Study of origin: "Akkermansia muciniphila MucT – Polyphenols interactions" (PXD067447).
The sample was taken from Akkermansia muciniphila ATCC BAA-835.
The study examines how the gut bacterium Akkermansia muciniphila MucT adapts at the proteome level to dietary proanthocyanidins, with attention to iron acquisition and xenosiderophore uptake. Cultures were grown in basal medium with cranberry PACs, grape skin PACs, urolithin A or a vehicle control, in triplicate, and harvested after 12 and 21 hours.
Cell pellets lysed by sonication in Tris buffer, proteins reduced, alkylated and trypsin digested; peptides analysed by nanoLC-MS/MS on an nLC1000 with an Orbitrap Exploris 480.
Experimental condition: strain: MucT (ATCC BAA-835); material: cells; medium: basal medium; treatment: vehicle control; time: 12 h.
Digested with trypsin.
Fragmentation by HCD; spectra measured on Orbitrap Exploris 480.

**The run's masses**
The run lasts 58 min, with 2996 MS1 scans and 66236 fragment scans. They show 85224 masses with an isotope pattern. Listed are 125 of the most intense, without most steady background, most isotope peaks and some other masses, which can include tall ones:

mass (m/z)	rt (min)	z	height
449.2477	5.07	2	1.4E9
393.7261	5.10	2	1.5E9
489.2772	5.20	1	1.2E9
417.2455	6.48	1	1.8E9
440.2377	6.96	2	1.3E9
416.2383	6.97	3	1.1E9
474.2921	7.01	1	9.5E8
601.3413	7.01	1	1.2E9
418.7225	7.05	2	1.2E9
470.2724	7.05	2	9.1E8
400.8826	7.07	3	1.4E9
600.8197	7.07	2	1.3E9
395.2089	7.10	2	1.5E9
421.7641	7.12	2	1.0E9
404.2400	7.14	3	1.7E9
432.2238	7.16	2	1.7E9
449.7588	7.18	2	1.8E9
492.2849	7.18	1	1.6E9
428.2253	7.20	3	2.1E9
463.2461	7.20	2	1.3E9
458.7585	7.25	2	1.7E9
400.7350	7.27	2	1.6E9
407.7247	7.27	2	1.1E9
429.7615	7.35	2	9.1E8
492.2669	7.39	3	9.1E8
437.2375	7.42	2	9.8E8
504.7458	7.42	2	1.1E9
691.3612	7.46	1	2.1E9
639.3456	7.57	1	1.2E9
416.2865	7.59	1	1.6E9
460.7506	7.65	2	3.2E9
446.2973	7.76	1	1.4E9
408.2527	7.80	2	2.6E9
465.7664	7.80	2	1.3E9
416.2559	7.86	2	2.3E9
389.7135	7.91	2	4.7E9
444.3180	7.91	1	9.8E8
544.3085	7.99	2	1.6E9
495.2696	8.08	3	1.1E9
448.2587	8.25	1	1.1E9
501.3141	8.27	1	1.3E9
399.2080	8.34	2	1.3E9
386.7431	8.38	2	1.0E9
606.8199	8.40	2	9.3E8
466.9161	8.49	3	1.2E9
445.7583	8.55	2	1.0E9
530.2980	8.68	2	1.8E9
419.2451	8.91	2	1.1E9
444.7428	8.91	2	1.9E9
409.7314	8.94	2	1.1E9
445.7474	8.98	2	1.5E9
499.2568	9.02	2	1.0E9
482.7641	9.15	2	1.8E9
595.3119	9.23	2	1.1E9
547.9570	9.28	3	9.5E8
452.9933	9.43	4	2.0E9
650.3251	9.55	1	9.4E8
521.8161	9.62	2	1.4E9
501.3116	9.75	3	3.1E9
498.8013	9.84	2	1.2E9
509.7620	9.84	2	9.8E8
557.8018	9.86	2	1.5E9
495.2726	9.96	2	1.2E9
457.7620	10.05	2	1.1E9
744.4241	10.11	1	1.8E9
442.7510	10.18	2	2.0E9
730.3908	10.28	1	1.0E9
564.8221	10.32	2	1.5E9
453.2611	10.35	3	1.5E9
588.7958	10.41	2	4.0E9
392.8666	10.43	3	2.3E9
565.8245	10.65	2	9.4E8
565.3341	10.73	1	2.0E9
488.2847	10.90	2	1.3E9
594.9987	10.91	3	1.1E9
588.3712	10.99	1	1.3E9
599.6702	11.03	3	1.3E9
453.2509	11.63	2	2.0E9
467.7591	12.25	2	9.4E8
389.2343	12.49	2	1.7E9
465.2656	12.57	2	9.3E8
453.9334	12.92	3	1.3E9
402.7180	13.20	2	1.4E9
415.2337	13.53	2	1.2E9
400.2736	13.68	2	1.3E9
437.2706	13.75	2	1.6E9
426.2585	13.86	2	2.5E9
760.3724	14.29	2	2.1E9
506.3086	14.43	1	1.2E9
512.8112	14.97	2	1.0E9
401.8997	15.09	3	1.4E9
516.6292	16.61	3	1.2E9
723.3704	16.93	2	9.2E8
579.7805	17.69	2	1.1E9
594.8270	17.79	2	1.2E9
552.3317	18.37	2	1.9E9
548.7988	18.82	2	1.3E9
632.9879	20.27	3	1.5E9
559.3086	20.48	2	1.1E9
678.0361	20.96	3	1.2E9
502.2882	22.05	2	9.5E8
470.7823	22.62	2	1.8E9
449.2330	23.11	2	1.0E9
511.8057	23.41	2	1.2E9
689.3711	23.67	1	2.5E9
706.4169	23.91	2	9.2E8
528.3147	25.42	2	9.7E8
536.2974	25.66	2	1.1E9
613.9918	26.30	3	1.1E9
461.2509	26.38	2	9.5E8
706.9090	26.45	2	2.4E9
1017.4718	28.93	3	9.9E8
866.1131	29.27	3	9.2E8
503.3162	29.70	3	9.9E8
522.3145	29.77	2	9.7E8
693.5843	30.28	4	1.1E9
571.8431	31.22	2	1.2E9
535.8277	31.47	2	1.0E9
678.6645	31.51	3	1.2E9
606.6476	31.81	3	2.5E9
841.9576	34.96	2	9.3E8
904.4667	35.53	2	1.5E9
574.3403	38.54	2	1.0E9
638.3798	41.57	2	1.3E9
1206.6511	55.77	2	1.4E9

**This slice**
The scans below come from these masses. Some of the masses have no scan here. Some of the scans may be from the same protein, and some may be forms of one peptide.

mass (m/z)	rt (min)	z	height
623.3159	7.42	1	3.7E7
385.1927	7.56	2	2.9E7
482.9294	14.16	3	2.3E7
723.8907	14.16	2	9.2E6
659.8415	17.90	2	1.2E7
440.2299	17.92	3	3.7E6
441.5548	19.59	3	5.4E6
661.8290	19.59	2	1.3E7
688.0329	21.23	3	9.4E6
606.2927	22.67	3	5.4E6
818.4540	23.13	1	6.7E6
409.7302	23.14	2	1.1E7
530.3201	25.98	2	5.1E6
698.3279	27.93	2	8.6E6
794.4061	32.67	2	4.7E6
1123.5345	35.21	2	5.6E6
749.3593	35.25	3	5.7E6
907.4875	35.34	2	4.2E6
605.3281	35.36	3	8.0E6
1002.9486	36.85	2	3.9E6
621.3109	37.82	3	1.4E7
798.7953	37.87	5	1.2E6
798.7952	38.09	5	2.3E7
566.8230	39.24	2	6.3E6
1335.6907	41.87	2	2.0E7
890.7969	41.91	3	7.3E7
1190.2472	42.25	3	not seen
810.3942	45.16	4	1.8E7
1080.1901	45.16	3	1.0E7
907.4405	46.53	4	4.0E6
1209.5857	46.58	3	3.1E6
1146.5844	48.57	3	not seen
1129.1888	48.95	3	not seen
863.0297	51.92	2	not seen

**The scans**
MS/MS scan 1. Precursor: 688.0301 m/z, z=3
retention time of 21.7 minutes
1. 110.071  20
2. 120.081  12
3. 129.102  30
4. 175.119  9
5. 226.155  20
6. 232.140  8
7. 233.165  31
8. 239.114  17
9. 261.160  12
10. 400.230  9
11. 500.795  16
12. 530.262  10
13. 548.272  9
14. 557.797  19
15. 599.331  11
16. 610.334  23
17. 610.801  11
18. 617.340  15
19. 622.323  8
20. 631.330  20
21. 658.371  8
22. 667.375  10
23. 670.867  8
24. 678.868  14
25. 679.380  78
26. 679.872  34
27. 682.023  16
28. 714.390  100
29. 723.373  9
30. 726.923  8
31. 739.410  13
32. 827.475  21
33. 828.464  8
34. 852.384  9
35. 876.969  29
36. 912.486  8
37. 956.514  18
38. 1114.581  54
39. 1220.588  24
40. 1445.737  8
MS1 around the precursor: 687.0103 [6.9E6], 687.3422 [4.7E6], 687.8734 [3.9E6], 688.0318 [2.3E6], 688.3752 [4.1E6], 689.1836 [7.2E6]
Best match: HTAPPIPKPGTIVEYNDGR [good]
Source protein: Peptidase S24 and S26 domain protein (Amuc_1794, B2UMQ6)
Labelled peaks:
- imm. H, 110.071
- y1, 175.119
- y2, 232.140
- b2, 239.114
- b6-H2O, 599.331
- y11²⁺, 610.801
- b6, 617.340
- precursor-H2O³⁺, 682.023
- b7, 714.390
- y13²⁺, 723.373
- y7, 852.384
- y16²⁺, 876.969
- y17²⁺, 912.486
- y11, 1220.588
- y13, 1445.737

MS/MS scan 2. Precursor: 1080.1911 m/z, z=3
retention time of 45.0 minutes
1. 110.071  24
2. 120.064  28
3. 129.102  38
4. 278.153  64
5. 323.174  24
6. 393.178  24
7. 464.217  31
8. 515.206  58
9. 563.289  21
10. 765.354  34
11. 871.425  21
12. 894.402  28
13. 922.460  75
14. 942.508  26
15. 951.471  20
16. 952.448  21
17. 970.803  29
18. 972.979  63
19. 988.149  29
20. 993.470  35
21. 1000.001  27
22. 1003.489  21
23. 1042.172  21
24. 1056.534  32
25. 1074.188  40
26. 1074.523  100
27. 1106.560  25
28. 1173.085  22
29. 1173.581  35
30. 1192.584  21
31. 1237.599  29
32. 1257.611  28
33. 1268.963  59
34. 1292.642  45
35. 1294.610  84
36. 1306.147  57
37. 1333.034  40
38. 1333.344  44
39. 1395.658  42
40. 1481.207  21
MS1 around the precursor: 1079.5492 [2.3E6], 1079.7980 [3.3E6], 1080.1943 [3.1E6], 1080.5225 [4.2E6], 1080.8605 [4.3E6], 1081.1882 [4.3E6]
Best match: DVDNALHEVIQTWGHKTPEEAAAYVADMK [good]
Source protein: assimilatory sulfite reductase (NADPH) (Amuc_0631, B2UPJ1)
Labelled peaks:
- imm. H, 110.071
- y1-H2O, 129.102
- y2, 278.153
- y3, 393.178
- y4, 464.217
- b5, 515.206
- y5, 563.289
- b7, 765.354
- b8, 894.402
- b16²⁺, 922.460
- y17²⁺, 952.448
- b17²⁺, 972.979
- b9, 993.470
- precursor-H2O³⁺, 1074.188
- precursor-NH3³⁺, 1074.523
- b10, 1106.560
- y21²⁺, 1173.085
- y21²⁺ 13C, 1173.581
- y22²⁺, 1237.599
- y12, 1294.610
- y23²⁺, 1306.147
- y13, 1395.658
- b27²⁺, 1481.207

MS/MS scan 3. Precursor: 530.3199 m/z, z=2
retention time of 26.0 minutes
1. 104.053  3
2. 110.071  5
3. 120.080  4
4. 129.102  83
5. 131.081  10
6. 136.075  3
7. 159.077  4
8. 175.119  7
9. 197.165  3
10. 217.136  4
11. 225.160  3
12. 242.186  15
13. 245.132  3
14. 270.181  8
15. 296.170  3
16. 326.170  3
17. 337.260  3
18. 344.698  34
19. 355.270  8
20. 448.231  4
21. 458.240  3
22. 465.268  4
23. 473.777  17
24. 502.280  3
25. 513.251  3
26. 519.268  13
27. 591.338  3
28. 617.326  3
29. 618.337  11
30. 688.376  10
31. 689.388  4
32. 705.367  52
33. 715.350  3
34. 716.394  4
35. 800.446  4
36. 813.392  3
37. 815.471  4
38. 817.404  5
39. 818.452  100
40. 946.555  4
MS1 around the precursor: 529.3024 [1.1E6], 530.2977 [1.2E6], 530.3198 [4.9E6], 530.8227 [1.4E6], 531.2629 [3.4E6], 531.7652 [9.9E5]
Best match: LKLSVAWSR [firm]
Source protein: assimilatory sulfite reductase (NADPH) (Amuc_0631, B2UPJ1)
Labelled peaks:
- y1, 175.119
- b2-NH3, 225.160
- b2, 242.186
- b3-H2O, 337.260
- b3, 355.270
- y3, 448.231
- y8-NH3²⁺, 465.268
- y8²⁺, 473.777
- y4, 519.268
- y5, 618.337
- y6, 705.367
- y7-H2O, 800.446
- y7, 818.452
- y8, 946.555

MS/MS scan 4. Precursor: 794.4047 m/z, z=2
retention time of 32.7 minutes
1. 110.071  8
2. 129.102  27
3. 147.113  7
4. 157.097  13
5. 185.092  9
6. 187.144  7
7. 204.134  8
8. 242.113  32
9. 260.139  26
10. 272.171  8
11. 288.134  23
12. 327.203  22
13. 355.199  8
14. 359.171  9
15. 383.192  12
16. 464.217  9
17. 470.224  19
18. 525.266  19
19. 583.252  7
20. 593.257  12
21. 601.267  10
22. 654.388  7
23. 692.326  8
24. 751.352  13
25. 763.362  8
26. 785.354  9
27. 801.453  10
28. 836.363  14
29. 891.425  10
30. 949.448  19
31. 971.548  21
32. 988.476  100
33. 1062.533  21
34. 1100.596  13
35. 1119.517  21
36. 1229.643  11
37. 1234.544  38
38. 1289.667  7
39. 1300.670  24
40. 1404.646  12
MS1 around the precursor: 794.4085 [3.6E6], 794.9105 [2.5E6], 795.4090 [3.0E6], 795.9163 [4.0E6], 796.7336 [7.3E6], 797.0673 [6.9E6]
Best match: TWAEEGLDLNAIQK [good]
Source protein: Uncharacterized protein (Amuc_1127, B2UR68)
Labelled peaks:
- y1-H2O, 129.102
- y1, 147.113
- a2, 260.139
- b2, 288.134
- b3, 359.171
- y7, 801.453
- y9, 971.548
- y10, 1100.596
- y11, 1229.643
- y12, 1300.670

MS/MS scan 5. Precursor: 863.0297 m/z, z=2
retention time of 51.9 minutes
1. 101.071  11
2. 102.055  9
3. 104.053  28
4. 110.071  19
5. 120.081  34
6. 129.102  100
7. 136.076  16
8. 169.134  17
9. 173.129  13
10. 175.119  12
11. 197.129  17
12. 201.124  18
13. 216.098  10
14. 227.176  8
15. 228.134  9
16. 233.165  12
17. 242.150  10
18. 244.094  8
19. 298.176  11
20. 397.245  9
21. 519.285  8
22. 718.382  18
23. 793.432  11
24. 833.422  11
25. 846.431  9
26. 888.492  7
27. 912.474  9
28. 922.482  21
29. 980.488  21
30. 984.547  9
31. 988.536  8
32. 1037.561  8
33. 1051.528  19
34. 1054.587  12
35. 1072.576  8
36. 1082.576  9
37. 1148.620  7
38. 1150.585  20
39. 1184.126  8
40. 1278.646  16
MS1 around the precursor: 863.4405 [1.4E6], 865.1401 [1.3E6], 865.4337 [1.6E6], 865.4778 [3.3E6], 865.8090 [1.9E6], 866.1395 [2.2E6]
Best match: no reliable match

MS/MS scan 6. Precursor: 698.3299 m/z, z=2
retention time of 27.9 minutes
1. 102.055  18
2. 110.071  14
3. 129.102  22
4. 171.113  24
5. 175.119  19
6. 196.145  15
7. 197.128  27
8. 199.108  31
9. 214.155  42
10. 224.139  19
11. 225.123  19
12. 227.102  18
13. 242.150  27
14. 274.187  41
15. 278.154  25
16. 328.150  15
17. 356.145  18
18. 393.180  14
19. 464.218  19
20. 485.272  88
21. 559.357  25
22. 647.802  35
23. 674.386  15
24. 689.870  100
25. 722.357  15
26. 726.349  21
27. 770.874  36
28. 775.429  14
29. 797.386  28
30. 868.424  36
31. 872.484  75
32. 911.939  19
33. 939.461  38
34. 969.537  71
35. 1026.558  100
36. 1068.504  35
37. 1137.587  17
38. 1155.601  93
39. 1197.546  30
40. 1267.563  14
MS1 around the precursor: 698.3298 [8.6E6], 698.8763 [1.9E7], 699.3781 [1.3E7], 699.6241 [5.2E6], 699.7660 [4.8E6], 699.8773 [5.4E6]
Compared with scan 2, the neutral mass is about 1842.91 Da lighter. Shared peaks include scan 2's y2, y3 and y4.
Best match: TPEEAAAYVADMK [firm]
Source protein: assimilatory sulfite reductase (NADPH) (Amuc_0631, B2UPJ1)
Labelled peaks:
- imm. E, 102.055
- y1-H2O, 129.102
- a2, 171.113
- b2, 199.108
- y2, 278.154
- b3, 328.150
- internal PEE, 356.145
- y3, 393.180
- y4, 464.218
- y12²⁺, 647.802
- y6, 726.349
- y7, 797.386
- y8, 868.424
- y9, 939.461
- y10, 1068.504
- y11, 1197.546
Likely also present: QLEGPPTDALLSR, charge 2, m/z 698.88; its peaks: y1 175.119, b2 242.150, y5 559.357, y6 674.386, y7 775.429, y8 872.484, y9 969.537, y10 1026.558, y11 1155.601

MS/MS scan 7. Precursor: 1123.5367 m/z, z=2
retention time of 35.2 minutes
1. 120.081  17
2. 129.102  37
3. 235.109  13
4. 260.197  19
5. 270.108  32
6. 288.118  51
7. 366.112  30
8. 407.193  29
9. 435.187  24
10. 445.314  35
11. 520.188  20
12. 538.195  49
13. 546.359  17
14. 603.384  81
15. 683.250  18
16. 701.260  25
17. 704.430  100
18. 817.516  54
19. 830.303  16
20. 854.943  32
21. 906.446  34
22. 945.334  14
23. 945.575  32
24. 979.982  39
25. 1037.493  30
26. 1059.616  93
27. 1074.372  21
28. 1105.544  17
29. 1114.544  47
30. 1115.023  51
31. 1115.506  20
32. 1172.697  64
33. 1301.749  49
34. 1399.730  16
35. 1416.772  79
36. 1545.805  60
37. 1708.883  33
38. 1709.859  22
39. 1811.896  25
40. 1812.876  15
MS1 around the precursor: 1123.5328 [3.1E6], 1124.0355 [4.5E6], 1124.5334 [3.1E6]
Best match: ATDFCYEDELNQLTGTGKLK [firm]
Source protein: assimilatory sulfite reductase (NADPH) (Amuc_0631, B2UPJ1)
Labelled peaks:
- imm. F, 120.081
- y1-H2O, 129.102
- y2, 260.197
- b3-H2O, 270.108
- b3, 288.118
- internal DFC, 366.112
- a4, 407.193
- b4, 435.187
- y4, 445.314
- b5-H2O, 520.188
- b5, 538.195
- y5, 546.359
- y6, 603.384
- b6-H2O, 683.250
- b6, 701.260
- y7, 704.430
- y8, 817.516
- b7, 830.303
- y15²⁺, 854.943
- y16²⁺, 906.446
- b8, 945.334
- y9, 945.575
- y17²⁺, 979.982
- y18²⁺, 1037.493
- y10, 1059.616
- b9, 1074.372
- precursor-NH3²⁺, 1115.023
- y11, 1172.697
- y12, 1301.749
- y13-NH3, 1399.730
- y13, 1416.772
- y14, 1545.805
- y15, 1708.883
- y16, 1811.896

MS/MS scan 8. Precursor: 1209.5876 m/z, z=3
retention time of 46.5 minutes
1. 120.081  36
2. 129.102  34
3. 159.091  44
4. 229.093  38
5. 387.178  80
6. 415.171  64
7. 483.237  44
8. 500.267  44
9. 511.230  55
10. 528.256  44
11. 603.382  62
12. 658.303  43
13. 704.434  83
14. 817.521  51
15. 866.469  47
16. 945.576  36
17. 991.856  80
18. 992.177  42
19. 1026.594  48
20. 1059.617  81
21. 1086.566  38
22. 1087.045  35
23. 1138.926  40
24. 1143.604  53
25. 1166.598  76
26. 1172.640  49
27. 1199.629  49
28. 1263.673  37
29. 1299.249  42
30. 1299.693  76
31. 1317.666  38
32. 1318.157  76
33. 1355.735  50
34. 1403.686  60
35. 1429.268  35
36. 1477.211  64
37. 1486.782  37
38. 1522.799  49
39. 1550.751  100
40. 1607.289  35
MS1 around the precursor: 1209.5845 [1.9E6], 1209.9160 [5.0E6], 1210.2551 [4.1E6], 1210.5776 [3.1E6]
Compared with scan 7, this peptide measures about 1380.68 Da heavier. Shared peaks include scan 7's y6, y7, y8, y9 and y10.
Best match: GGNWLFFGNPYKATDFCYEDELNQLTGTGKLK [good]
Source protein: assimilatory sulfite reductase (NADPH) (Amuc_0631, B2UPJ1)
Labelled peaks:
- imm. F, 120.081
- y1-H2O, 129.102
- imm. W, 159.091
- b3, 229.093
- a4, 387.178
- b4, 415.171
- b5-NH3, 511.230
- b5, 528.256
- y6, 603.382
- b6-NH3, 658.303
- y7, 704.434
- y8, 817.521
- y9, 945.576
- y10, 1059.617
- y23²⁺, 1317.666
- y23²⁺ 13C, 1318.157

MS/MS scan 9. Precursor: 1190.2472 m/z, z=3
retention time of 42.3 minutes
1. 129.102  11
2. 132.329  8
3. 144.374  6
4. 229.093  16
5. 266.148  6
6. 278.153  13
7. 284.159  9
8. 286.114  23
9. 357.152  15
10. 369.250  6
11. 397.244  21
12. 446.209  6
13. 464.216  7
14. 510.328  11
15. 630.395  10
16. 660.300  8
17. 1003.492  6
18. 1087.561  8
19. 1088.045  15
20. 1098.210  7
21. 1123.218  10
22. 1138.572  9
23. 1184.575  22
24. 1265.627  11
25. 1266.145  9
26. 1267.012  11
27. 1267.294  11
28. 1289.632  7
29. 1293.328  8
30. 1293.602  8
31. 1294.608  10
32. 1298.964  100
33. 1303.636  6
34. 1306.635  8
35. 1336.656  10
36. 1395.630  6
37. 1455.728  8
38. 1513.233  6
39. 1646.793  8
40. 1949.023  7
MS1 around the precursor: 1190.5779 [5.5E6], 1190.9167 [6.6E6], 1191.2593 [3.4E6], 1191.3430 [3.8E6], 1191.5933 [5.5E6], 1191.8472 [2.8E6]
Compared with scan 2, this peptide measures about 330.17 Da heavier. The peaks in common include scan 2's y2, y4, y12 and y13. Shifted by that mass, divided by the ion's charge: scan 2's b16²⁺ to 1087.561 (b19²⁺ here).
Best match: MAKDVDNALHEVIQTWGHKTPEEAAAYVADMK [tentative]
Source protein: assimilatory sulfite reductase (NADPH) (Amuc_0631, B2UPJ1), if the peptide is right
Labelled peaks:
- y1-H2O, 129.102
- y2, 278.153
- b4, 446.209
- y4, 464.216
- b6, 660.300
- b19²⁺, 1087.561
- precursor-NH3³⁺, 1184.575
- y12, 1294.608
- b12-NH3, 1306.635
- y13, 1395.630

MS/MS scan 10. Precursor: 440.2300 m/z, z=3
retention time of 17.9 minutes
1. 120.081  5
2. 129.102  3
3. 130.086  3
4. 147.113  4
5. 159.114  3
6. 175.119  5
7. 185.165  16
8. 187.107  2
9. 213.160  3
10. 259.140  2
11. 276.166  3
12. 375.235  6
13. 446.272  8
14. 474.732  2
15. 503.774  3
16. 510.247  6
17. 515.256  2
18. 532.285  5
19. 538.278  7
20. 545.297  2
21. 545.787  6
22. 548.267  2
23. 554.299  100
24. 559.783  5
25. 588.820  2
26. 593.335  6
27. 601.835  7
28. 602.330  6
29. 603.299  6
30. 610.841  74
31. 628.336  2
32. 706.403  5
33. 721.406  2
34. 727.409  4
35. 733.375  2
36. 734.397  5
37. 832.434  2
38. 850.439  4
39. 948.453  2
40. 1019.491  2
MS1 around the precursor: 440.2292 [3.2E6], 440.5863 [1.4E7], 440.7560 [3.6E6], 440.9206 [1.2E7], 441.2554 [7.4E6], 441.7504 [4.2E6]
Best match: LSVAWSRDQEK [good]
Source protein: assimilatory sulfite reductase (NADPH) (Amuc_0631, B2UPJ1)
Labelled peaks:
- y1-H2O, 129.102
- y1-NH3, 130.086
- y1, 147.113
- y7²⁺, 474.732
- y8²⁺, 510.247
- y9²⁺, 559.783
- y10²⁺, 603.299
- y7, 948.453
- y8, 1019.491
Likely also present: VLTREQFAVTR, charge 3, m/z 440.59; its peaks: y1 175.119, b2 213.160, y2 276.166, y3 375.235, y4 446.272, b6 727.409, y7 850.439

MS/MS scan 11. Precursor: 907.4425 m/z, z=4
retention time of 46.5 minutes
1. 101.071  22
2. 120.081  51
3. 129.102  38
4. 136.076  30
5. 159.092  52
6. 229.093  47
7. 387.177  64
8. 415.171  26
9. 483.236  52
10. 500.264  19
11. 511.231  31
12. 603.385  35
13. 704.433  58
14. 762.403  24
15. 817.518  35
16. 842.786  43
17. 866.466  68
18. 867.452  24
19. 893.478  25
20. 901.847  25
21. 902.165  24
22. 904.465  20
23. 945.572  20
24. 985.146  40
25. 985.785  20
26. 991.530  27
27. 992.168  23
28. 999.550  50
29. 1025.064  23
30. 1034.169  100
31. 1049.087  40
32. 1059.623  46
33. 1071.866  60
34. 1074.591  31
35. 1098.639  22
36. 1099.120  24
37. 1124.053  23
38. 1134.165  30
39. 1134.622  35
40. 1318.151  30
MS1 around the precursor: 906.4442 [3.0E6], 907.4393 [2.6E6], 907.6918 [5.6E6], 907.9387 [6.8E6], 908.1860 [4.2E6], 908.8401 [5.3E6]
The same neutral mass as scan 8, at another charge and at about the same time. Recurring here: scan 8's b3, b4, y6, y7, y8, y9 and y10.
Best match: GGNWLFFGNPYKATDFCYEDELNQLTGTGKLK [tentative]
Source protein: assimilatory sulfite reductase (NADPH) (Amuc_0631, B2UPJ1), if the peptide is right
Labelled peaks:
- imm. Q, 101.071
- imm. F, 120.081
- y1-H2O, 129.102
- imm. Y, 136.076
- imm. W, 159.092
- b3, 229.093
- a4, 387.177
- b4, 415.171
- b5-NH3, 511.231
- y6, 603.385
- y7, 704.433
- y8, 817.518
- y9, 945.572
- y10, 1059.623

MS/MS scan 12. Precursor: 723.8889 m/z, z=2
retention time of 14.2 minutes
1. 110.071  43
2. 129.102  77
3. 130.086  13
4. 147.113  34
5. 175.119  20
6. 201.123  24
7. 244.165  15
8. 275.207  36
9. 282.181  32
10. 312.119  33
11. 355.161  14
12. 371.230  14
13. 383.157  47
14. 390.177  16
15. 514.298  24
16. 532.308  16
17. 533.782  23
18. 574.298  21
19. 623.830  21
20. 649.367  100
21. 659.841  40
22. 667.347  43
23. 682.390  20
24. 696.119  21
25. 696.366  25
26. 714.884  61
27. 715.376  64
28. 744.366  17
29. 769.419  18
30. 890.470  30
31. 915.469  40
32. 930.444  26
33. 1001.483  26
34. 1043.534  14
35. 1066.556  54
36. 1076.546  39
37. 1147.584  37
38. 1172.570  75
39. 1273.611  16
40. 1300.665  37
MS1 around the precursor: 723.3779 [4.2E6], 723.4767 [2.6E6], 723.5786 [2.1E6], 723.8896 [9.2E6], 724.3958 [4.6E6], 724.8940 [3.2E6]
Relative to scan 10, this peptide measures about 128.10 Da heavier. Shared peaks include that scan's y1. Moved by the same mass, divided by the ion's charge: scan 10's y7 to 1076.546 (y8 here), y8 to 1147.584 (y9 here), y8²⁺ to 574.298 (y9²⁺ here), y9²⁺ to 623.830 (y10²⁺ here), y10²⁺ to 667.347 (y11²⁺ here).
Best match: LSVAWSRDQEKK [firm]
Source protein: assimilatory sulfite reductase (NADPH) (Amuc_0631, B2UPJ1)
Labelled peaks:
- y1-H2O, 129.102
- y1-NH3, 130.086
- y1, 147.113
- b2, 201.123
- y2, 275.207
- b3-H2O, 282.181
- b4, 371.230
- y4-H2O, 514.298
- y4, 532.308
- y9²⁺, 574.298
- y10²⁺, 623.830
- y11²⁺, 667.347
- precursor-H2O²⁺, 714.884
- precursor-NH3²⁺, 715.376
- y7, 890.470
- b8, 915.469
- b9, 1043.534
- y8, 1076.546
- y9, 1147.584
- b10, 1172.570
- b11, 1300.665

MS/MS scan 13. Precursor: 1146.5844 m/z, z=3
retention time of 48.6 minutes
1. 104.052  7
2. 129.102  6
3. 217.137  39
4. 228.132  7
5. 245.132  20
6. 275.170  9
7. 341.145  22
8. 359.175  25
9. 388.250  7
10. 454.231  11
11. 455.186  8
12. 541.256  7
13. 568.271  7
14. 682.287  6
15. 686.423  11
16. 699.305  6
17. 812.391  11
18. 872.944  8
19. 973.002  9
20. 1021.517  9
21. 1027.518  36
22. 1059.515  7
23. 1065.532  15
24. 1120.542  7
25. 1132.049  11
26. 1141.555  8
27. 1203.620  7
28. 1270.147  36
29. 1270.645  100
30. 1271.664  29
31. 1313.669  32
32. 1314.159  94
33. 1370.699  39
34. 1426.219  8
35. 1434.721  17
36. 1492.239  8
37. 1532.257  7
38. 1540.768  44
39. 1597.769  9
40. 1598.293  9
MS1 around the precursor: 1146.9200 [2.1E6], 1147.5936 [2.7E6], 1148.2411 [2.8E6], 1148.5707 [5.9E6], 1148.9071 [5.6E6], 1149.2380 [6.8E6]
Best match: MINPDQLSPEQIQSIRTWAEEGLDLNAIQK [good]
Source protein: Uncharacterized protein (Amuc_1127, B2UR68)
Labelled peaks:
- imm. M, 104.052
- y1-H2O, 129.102
- a2, 217.137
- b2, 245.132
- y2, 275.170
- internal PDQ, 341.145
- b3, 359.175
- y3, 388.250
- internal NPDQ, 455.186
- internal PDQLS, 541.256
- b6-NH3, 682.287
- y6, 686.423
- b6, 699.305
- b7, 812.391
- y18-H2O²⁺, 1027.518
- y22²⁺, 1270.147
- y22²⁺ 13C, 1270.645
- y23²⁺, 1313.669
- y23²⁺ 13C, 1314.159

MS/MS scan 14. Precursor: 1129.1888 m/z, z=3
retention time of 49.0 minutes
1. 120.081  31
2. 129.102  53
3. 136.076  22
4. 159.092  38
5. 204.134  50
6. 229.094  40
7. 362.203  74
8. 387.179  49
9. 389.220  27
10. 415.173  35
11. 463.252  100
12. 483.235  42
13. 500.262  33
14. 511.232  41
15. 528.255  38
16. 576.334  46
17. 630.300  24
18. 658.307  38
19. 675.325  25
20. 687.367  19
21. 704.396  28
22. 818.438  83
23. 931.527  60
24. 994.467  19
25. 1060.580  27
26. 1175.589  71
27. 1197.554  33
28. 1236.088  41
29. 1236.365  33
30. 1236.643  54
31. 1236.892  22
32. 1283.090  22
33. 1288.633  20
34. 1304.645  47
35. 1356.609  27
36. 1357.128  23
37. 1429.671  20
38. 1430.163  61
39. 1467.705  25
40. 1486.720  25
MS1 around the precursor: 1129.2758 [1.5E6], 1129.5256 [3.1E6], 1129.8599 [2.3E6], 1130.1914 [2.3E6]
Relative to scan 8, this peptide measures about 241.20 Da lighter. Shared peaks include scan 8's b3, b4 and b5. Moved by the same mass: scan 8's y8 to 576.334 (y6 here), y9 to 704.396 (y7 here), y10 to 818.438 (y8 here).
Best match: GGNWLFFGNPYKATDFCYEDELNQLTGTGK [firm]
Source protein: assimilatory sulfite reductase (NADPH) (Amuc_0631, B2UPJ1)
Labelled peaks:
- imm. F, 120.081
- y1-H2O, 129.102
- imm. Y, 136.076
- imm. W, 159.092
- y2, 204.134
- b3, 229.094
- y4, 362.203
- a4, 387.179
- internal PYK, 389.220
- b4, 415.173
- y5, 463.252
- a5, 500.262
- b5-NH3, 511.232
- b5, 528.255
- y6, 576.334
- b6-NH3, 658.307
- b6, 675.325
- y7-NH3, 687.367
- y7, 704.396
- y8, 818.438
- y9, 931.527
- y10, 1060.580
- y11, 1175.589
- y12, 1304.645
- y25²⁺, 1429.671
- y25²⁺ 13C, 1430.163
- y13, 1467.705

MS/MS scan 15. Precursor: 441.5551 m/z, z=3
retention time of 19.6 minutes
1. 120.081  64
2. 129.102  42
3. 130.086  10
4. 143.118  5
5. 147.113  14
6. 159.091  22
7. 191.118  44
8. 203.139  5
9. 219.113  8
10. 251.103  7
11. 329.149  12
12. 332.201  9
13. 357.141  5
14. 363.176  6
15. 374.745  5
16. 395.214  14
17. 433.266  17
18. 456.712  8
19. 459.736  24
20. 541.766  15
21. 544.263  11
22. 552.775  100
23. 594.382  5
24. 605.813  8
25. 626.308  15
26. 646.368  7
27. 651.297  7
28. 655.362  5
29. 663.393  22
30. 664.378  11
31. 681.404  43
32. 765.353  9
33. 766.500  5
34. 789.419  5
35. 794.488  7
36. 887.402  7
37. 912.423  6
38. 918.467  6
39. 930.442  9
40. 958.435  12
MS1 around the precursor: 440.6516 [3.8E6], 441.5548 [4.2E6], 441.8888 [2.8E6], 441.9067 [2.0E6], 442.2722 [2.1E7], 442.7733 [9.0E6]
Best match: AFWEERAASGAK [good]
Source protein: assimilatory sulfite reductase (NADPH) (Amuc_0631, B2UPJ1)
Labelled peaks:
- imm. F, 120.081
- y1-H2O, 129.102
- y1-NH3, 130.086
- y1, 147.113
- imm. W, 159.091
- a2, 191.118
- b2, 219.113
- y8²⁺, 395.214
- y9²⁺, 459.736
- y10-NH3²⁺, 544.263
- y10²⁺, 552.775
- y11²⁺, 626.308
- y8, 789.419
- y9, 918.467

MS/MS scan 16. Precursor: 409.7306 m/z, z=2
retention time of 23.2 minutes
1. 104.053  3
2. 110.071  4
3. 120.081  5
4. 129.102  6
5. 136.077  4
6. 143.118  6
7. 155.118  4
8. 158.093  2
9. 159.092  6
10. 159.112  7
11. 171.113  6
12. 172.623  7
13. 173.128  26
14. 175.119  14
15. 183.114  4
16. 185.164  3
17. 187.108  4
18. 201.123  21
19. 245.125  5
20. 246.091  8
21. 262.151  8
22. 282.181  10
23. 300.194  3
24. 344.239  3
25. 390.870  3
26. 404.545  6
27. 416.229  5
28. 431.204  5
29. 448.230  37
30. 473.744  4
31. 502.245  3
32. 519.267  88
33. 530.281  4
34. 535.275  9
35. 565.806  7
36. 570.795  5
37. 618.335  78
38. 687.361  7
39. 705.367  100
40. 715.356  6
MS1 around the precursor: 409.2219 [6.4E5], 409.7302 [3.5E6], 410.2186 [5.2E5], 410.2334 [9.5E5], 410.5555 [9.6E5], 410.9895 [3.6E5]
Relative to scan 3, this peptide measures about 241.18 Da lighter. Shared peaks include scan 3's y1, y3, y4, y5 and y6.
Best match: LSVAWSR [firm]
Source protein: assimilatory sulfite reductase (NADPH) (Amuc_0631, B2UPJ1)
Labelled peaks:
- internal VA-CO, 143.118
- y1-NH3, 158.093
- imm. W, 159.092
- internal SV-CO, 159.112
- internal VA, 171.113
- a2, 173.128
- y1, 175.119
- b2-H2O, 183.114
- internal SV, 187.108
- b2, 201.123
- y2-NH3, 245.125
- y2, 262.151
- b3-H2O, 282.181
- b3, 300.194
- y3-NH3, 431.204
- y3, 448.230
- y4-NH3, 502.245
- y4, 519.267
- y5, 618.335
- y6-H2O, 687.361
- y6, 705.367

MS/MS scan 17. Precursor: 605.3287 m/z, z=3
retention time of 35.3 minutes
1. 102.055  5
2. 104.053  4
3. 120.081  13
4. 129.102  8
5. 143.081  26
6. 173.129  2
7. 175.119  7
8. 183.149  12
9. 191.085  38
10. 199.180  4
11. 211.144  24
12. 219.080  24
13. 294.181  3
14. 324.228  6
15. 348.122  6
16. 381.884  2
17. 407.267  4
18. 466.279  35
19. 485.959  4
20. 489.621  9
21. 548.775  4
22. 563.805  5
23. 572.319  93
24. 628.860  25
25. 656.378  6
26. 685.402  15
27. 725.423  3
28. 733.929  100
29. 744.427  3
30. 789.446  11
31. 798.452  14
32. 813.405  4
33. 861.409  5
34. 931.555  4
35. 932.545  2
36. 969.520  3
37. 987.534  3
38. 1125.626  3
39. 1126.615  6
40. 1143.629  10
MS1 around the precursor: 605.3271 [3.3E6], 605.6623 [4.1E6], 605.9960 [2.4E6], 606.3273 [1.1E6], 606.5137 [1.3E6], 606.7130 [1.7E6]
Best match: SMEPLIPDGSLVIMRR [good]
Source protein: Peptidase S24 and S26 domain protein (Amuc_1794, B2UMQ6)
Labelled peaks:
- imm. E, 102.055
- imm. M, 104.053
- y1, 175.119
- internal PL-CO, 183.149
- a2, 191.085
- internal PL, 211.144
- b2, 219.080
- internal PLI, 324.228
- b3, 348.122
- y8²⁺, 466.279
- y13³⁺, 489.621
- y10-NH3²⁺, 563.805
- y10²⁺, 572.319
- y11²⁺, 628.860
- y12²⁺, 685.402
- y13²⁺, 733.929
- y14-H2O²⁺, 789.446
- y14²⁺, 798.452
- y8, 931.555
- y10-H2O, 1125.626
- y10, 1143.629

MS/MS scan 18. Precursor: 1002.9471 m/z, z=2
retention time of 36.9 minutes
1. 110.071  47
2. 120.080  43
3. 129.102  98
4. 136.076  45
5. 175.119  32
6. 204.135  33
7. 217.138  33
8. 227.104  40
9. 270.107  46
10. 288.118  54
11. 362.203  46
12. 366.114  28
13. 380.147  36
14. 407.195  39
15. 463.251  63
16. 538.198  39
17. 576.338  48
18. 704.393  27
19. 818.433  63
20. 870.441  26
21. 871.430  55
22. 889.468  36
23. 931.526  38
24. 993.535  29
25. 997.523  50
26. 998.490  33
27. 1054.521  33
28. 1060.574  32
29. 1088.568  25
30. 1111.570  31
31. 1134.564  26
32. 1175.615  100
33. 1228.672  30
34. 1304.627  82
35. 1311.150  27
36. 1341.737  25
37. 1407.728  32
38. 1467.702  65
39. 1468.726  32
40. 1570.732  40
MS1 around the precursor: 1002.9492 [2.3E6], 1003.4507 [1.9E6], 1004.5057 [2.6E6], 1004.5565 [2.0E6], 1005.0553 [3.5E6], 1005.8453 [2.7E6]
Relative to scan 7, this peptide measures about 241.18 Da lighter. The peaks in common include scan 7's b3 and b5. Shifted by that mass: scan 7's y4 to 204.135 (y2 here), y6 to 362.203 (y4 here), y7 to 463.251 (y5 here), y8 to 576.338 (y6 here), y9 to 704.393 (y7 here).
Best match: ATDFCYEDELNQLTGTGK [firm]
Source protein: assimilatory sulfite reductase (NADPH) (Amuc_0631, B2UPJ1)
Labelled peaks:
- imm. F, 120.080
- y1-H2O, 129.102
- imm. Y, 136.076
- y2, 204.135
- b3-H2O, 270.107
- b3, 288.118
- y4, 362.203
- internal DFC, 366.114
- y5, 463.251
- b5, 538.198
- y6, 576.338
- y7, 704.393
- y8, 818.433
- y9, 931.526
- y10, 1060.574
- y12, 1304.627
- y13, 1467.702
- y14, 1570.732

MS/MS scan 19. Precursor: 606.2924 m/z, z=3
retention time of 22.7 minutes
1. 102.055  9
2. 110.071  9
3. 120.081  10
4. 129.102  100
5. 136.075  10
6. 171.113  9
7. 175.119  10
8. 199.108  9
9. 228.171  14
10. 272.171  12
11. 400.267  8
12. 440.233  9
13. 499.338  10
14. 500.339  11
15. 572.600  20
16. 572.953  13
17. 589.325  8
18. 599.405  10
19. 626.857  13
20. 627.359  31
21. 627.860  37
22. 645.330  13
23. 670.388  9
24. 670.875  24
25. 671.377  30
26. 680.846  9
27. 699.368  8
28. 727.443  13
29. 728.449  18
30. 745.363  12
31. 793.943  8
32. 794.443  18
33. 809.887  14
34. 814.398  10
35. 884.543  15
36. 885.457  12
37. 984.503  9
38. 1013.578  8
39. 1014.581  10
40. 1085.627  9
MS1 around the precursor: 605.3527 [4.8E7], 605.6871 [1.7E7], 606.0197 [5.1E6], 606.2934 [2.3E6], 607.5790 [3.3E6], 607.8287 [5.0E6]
Relative to scan 6, the neutral mass is about 421.21 Da heavier. Recurring here: scan 6's b2. Shifted by that mass: that scan's y2 to 699.368 (y5 here), y3 to 814.398 (y6 here).
Best match: TPEEAAAYVADMKQHR [firm]
Source protein: assimilatory sulfite reductase (NADPH) (Amuc_0631, B2UPJ1)
Labelled peaks:
- imm. E, 102.055
- imm. H, 110.071
- imm. Y, 136.075
- a2, 171.113
- y1, 175.119
- b2, 199.108
- y3, 440.233
- y11²⁺, 645.330
- y12²⁺, 680.846
- y5, 699.368
- y13²⁺, 745.363
- y14²⁺, 809.887
- y6, 814.398
- y8, 984.503

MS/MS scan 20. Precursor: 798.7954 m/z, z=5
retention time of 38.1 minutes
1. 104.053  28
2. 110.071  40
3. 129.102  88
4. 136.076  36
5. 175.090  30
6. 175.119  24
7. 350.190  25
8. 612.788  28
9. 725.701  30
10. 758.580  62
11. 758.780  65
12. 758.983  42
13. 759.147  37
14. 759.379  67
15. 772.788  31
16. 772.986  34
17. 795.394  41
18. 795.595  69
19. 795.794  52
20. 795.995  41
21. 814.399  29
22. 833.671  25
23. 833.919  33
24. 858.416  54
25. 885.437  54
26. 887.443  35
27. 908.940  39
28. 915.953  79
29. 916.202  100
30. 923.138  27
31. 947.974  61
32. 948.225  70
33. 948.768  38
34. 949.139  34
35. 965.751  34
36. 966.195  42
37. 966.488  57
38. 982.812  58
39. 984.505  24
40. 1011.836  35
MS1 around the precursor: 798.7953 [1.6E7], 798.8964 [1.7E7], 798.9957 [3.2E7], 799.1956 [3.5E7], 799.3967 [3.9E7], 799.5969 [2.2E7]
Compared with scan 19, the neutral mass is about 2173.09 Da heavier. Shared peaks include that scan's y1, y6 and y8.
Best match: MAKDVDNALHEVIQTWGHKTPEEAAAYVADMKQHR [tentative]
Source protein: assimilatory sulfite reductase (NADPH) (Amuc_0631, B2UPJ1), if the peptide is right
Labelled peaks:
- imm. M, 104.053
- imm. H, 110.071
- imm. Y, 136.076
- a2, 175.090
- y1, 175.119
- y5²⁺, 350.190
- b11²⁺, 612.788
- precursor-NH3⁵⁺, 795.394
- precursor-NH3⁵⁺ 13C, 795.595
- precursor-NH3⁵⁺ 13C2, 795.794
- precursor-NH3⁵⁺ 13C3, 795.995
- y6, 814.399
- y15²⁺, 858.416
- y7, 885.437
- y16²⁺, 908.940
- y8-H2O, 966.488
- y8, 984.505

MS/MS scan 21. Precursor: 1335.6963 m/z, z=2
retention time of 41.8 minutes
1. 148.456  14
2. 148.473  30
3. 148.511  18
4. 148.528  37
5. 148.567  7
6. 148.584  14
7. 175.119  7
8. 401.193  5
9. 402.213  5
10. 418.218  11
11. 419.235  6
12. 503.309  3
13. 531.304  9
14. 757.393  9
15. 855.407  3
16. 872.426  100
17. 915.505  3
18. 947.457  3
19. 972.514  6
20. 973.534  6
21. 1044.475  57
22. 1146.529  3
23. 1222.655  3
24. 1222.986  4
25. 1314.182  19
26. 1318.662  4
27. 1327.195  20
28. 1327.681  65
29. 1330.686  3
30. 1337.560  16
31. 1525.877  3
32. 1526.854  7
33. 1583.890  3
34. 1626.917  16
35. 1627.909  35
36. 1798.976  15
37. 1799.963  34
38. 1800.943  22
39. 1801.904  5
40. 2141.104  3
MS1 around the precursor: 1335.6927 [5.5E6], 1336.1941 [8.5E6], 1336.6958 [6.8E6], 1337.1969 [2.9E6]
Best match: NFRLPEDGDTPIIMVGPGTGIAPFR [good]
Source protein: assimilatory sulfite reductase (NADPH) (Amuc_0631, B2UPJ1)
Labelled peaks:
- y1, 175.119
- b3-NH3, 401.193
- y3-NH3, 402.213
- b3, 418.218
- y3, 419.235
- a4, 503.309
- b4, 531.304
- b6, 757.393
- b7-NH3, 855.407
- b7, 872.426
- y9, 915.505
- y10, 972.514
- b9, 1044.475
- precursor-NH3²⁺, 1327.195
- y15, 1525.877
- y16, 1626.917
- y18, 1798.976

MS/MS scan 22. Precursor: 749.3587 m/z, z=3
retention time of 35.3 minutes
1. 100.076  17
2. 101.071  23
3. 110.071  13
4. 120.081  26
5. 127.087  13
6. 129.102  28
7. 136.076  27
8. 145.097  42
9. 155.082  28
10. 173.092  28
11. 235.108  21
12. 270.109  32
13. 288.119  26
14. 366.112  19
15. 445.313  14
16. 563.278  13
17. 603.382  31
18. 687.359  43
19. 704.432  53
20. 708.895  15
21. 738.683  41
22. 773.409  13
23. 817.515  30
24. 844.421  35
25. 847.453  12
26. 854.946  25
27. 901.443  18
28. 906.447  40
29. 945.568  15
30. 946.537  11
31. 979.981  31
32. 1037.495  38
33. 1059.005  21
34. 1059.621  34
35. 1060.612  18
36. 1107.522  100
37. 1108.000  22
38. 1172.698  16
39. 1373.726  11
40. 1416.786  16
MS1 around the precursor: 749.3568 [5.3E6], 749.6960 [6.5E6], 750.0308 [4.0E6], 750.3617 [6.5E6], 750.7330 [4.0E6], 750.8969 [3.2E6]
The same neutral mass as scan 7, at another charge and at about the same time. The peaks in common include scan 7's y8, y9, y10, y11, y15²⁺, y16²⁺, y17²⁺ and y18²⁺.
Best match: ATDFCYEDELNQLTGTGKLK [firm]
Source protein: assimilatory sulfite reductase (NADPH) (Amuc_0631, B2UPJ1)
Labelled peaks:
- imm. Q, 101.071
- imm. F, 120.081
- y1-H2O, 129.102
- imm. Y, 136.076
- a2, 145.097
- b2-H2O, 155.082
- b2, 173.092
- b3-H2O, 270.109
- b3, 288.119
- internal DFC, 366.112
- y4, 445.313
- y6, 603.382
- y7, 704.432
- y13²⁺, 708.895
- y14²⁺, 773.409
- y8, 817.515
- y15²⁺, 854.946
- y16²⁺, 906.447
- y9, 945.568
- y17²⁺, 979.981
- y18²⁺, 1037.495
- y10, 1059.621
- y11, 1172.698

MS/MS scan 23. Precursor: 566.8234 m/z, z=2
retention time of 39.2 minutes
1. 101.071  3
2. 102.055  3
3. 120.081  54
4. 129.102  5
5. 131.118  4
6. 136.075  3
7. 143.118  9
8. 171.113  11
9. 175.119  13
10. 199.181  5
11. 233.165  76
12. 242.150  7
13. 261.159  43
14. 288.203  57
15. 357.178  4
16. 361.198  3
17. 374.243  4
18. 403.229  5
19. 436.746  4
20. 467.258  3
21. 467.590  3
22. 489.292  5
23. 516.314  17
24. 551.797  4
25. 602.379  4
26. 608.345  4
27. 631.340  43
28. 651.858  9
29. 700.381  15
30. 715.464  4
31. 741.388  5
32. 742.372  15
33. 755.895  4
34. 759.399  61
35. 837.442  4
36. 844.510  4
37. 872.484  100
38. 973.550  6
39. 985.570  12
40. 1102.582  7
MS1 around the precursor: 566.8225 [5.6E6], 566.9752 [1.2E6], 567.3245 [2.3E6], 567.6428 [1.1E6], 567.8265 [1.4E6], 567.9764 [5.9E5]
Best match: FLLQDLDIR [firm]
Source protein: Uncharacterized protein (Amuc_1127, B2UR68)
Labelled peaks:
- imm. Q, 101.071
- imm. F, 120.081
- y1, 175.119
- a2, 233.165
- internal LQ, 242.150
- b2, 261.159
- y2, 288.203
- internal LQD, 357.178
- b3, 374.243
- y3, 403.229
- y7²⁺, 436.746
- y4, 516.314
- y5, 631.340
- y6-H2O, 741.388
- y6-NH3, 742.372
- y6, 759.399
- y7, 872.484
- y8, 985.570

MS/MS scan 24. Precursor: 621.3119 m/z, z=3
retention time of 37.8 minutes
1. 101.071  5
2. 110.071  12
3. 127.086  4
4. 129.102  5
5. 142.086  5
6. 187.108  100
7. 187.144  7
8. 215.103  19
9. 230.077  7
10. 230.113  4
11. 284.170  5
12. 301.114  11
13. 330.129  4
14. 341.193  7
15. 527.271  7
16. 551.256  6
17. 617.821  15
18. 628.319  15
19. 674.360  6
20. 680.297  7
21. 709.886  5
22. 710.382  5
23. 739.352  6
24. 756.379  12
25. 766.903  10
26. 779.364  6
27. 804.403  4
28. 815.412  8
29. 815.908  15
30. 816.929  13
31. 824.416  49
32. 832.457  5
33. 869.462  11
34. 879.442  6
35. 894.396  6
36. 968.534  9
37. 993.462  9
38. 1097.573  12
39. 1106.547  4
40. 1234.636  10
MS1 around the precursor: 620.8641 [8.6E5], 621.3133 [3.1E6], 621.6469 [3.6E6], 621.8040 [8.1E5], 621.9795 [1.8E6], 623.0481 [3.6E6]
Compared with scan 2, this peptide measures about 1376.64 Da lighter. Shared peaks include scan 2's b8, b9 and b10. Moved by the same mass, divided by the ion's charge: scan 2's y23²⁺ to 617.821 (y10²⁺ here).
Best match: DVDNALHEVIQTWGHK [firm]
Source protein: assimilatory sulfite reductase (NADPH) (Amuc_0631, B2UPJ1)
Labelled peaks:
- imm. Q, 101.071
- imm. H, 110.071
- y1-H2O, 129.102
- a2, 187.108
- b2, 215.103
- internal DN, 230.077
- internal QT, 230.113
- y2, 284.170
- internal DNA, 301.114
- b3, 330.129
- y3, 341.193
- y4, 527.271
- y10²⁺, 617.821
- y5, 628.319
- y11²⁺, 674.360
- y12²⁺, 709.886
- y12²⁺ 13C, 710.382
- y6-NH3, 739.352
- y6, 756.379
- y13²⁺, 766.903
- y14-H2O²⁺, 815.412
- y14-NH3²⁺, 815.908
- y14²⁺, 824.416
- y7, 869.462
- b8, 894.396
- y8, 968.534
- b9, 993.462
- y9, 1097.573
- b10, 1106.547
- y10, 1234.636

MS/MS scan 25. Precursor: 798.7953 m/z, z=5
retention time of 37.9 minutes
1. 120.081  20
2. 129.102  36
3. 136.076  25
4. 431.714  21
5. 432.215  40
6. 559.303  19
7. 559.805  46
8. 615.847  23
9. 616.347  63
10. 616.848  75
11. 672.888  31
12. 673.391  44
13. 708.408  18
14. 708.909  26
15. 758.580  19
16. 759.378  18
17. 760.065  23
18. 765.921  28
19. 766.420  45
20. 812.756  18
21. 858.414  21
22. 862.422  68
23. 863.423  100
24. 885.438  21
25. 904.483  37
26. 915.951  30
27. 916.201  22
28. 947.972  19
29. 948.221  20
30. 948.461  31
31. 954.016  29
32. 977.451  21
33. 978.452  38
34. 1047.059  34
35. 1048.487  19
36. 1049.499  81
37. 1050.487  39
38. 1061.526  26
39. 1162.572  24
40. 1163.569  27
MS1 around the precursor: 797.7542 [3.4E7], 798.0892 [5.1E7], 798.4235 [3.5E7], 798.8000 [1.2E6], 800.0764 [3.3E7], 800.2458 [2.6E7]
Best match: MAKDVDNALHEVIQTWGHKTPEEAAAYVADMKQHR [tentative]
Source protein: assimilatory sulfite reductase (NADPH) (Amuc_0631, B2UPJ1), if the peptide is right
Labelled peaks:
- imm. Y, 136.076
- y15²⁺, 858.414
- y7, 885.438
- b26³⁺, 948.461
- y19-NH3²⁺, 1061.526

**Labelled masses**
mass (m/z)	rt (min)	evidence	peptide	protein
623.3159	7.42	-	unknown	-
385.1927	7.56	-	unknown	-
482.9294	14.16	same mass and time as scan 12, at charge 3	LSVAWSRDQEKK	assimilatory sulfite reductase (NADPH) (B2UPJ1)
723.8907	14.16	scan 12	LSVAWSRDQEKK	assimilatory sulfite reductase (NADPH) (B2UPJ1)
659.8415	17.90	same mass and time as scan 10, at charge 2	LSVAWSRDQEK	assimilatory sulfite reductase (NADPH) (B2UPJ1)
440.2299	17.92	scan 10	LSVAWSRDQEK	assimilatory sulfite reductase (NADPH) (B2UPJ1)
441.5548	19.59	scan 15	AFWEERAASGAK	assimilatory sulfite reductase (NADPH) (B2UPJ1)
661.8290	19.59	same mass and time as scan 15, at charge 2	AFWEERAASGAK	assimilatory sulfite reductase (NADPH) (B2UPJ1)
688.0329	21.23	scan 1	HTAPPIPKPGTIVEYNDGR	Peptidase S24 and S26 domain protein (B2UMQ6)
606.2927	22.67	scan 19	TPEEAAAYVADMKQHR	assimilatory sulfite reductase (NADPH) (B2UPJ1)
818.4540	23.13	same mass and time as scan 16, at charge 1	LSVAWSR	assimilatory sulfite reductase (NADPH) (B2UPJ1)
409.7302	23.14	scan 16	LSVAWSR	assimilatory sulfite reductase (NADPH) (B2UPJ1)
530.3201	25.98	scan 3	LKLSVAWSR	assimilatory sulfite reductase (NADPH) (B2UPJ1)
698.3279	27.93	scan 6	TPEEAAAYVADMK	assimilatory sulfite reductase (NADPH) (B2UPJ1)
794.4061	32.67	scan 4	TWAEEGLDLNAIQK	Uncharacterized protein (B2UR68)
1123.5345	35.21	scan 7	ATDFCYEDELNQLTGTGKLK	assimilatory sulfite reductase (NADPH) (B2UPJ1)
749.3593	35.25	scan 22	ATDFCYEDELNQLTGTGKLK	assimilatory sulfite reductase (NADPH) (B2UPJ1)
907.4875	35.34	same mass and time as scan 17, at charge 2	SMEPLIPDGSLVIMRR	Peptidase S24 and S26 domain protein (B2UMQ6)
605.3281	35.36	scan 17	SMEPLIPDGSLVIMRR	Peptidase S24 and S26 domain protein (B2UMQ6)
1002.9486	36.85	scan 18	ATDFCYEDELNQLTGTGK	assimilatory sulfite reductase (NADPH) (B2UPJ1)
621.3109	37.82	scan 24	DVDNALHEVIQTWGHK	assimilatory sulfite reductase (NADPH) (B2UPJ1)
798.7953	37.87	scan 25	MAKDVDNALHEVIQTWGHKTPEEAAAYVADMKQHR (uncertain)	assimilatory sulfite reductase (NADPH) (B2UPJ1), if the peptide is right
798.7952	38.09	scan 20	MAKDVDNALHEVIQTWGHKTPEEAAAYVADMKQHR (uncertain)	assimilatory sulfite reductase (NADPH) (B2UPJ1), if the peptide is right
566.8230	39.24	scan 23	FLLQDLDIR	Uncharacterized protein (B2UR68)
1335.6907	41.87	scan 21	NFRLPEDGDTPIIMVGPGTGIAPFR	assimilatory sulfite reductase (NADPH) (B2UPJ1)
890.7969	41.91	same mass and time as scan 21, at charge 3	NFRLPEDGDTPIIMVGPGTGIAPFR	assimilatory sulfite reductase (NADPH) (B2UPJ1)
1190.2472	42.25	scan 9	MAKDVDNALHEVIQTWGHKTPEEAAAYVADMK (uncertain)	assimilatory sulfite reductase (NADPH) (B2UPJ1), if the peptide is right
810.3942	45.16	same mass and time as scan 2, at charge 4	DVDNALHEVIQTWGHKTPEEAAAYVADMK	assimilatory sulfite reductase (NADPH) (B2UPJ1)
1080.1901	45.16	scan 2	DVDNALHEVIQTWGHKTPEEAAAYVADMK	assimilatory sulfite reductase (NADPH) (B2UPJ1)
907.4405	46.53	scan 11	GGNWLFFGNPYKATDFCYEDELNQLTGTGKLK (uncertain)	assimilatory sulfite reductase (NADPH) (B2UPJ1), if the peptide is right
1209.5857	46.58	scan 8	GGNWLFFGNPYKATDFCYEDELNQLTGTGKLK	assimilatory sulfite reductase (NADPH) (B2UPJ1)
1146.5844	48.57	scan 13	MINPDQLSPEQIQSIRTWAEEGLDLNAIQK	Uncharacterized protein (B2UR68)
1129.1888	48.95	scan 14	GGNWLFFGNPYKATDFCYEDELNQLTGTGK	assimilatory sulfite reductase (NADPH) (B2UPJ1)
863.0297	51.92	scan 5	unknown	-

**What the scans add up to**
- Scans 1 and 17: 2 peptides of Peptidase S24 and S26 domain protein (Amuc_1794, B2UMQ6). These scans cover residues 180-214 of its 268 residues.
- Scans 2, 3, 6, 7, 8, 10, 12, 14, 15, 16, 18, 19, 21, 22 and 24: 14 peptides of assimilatory sulfite reductase (NADPH) (Amuc_0631, B2UPJ1). These scans cover residues 222-302 and 338-369 of its 376 residues. Scans 9, 11, 20 and 25 may belong here too.
- Scans 4, 13 and 23: 3 peptides of Uncharacterized protein (Amuc_1127, B2UR68). These scans cover residues 1-30 and 47-55 of its 153 residues.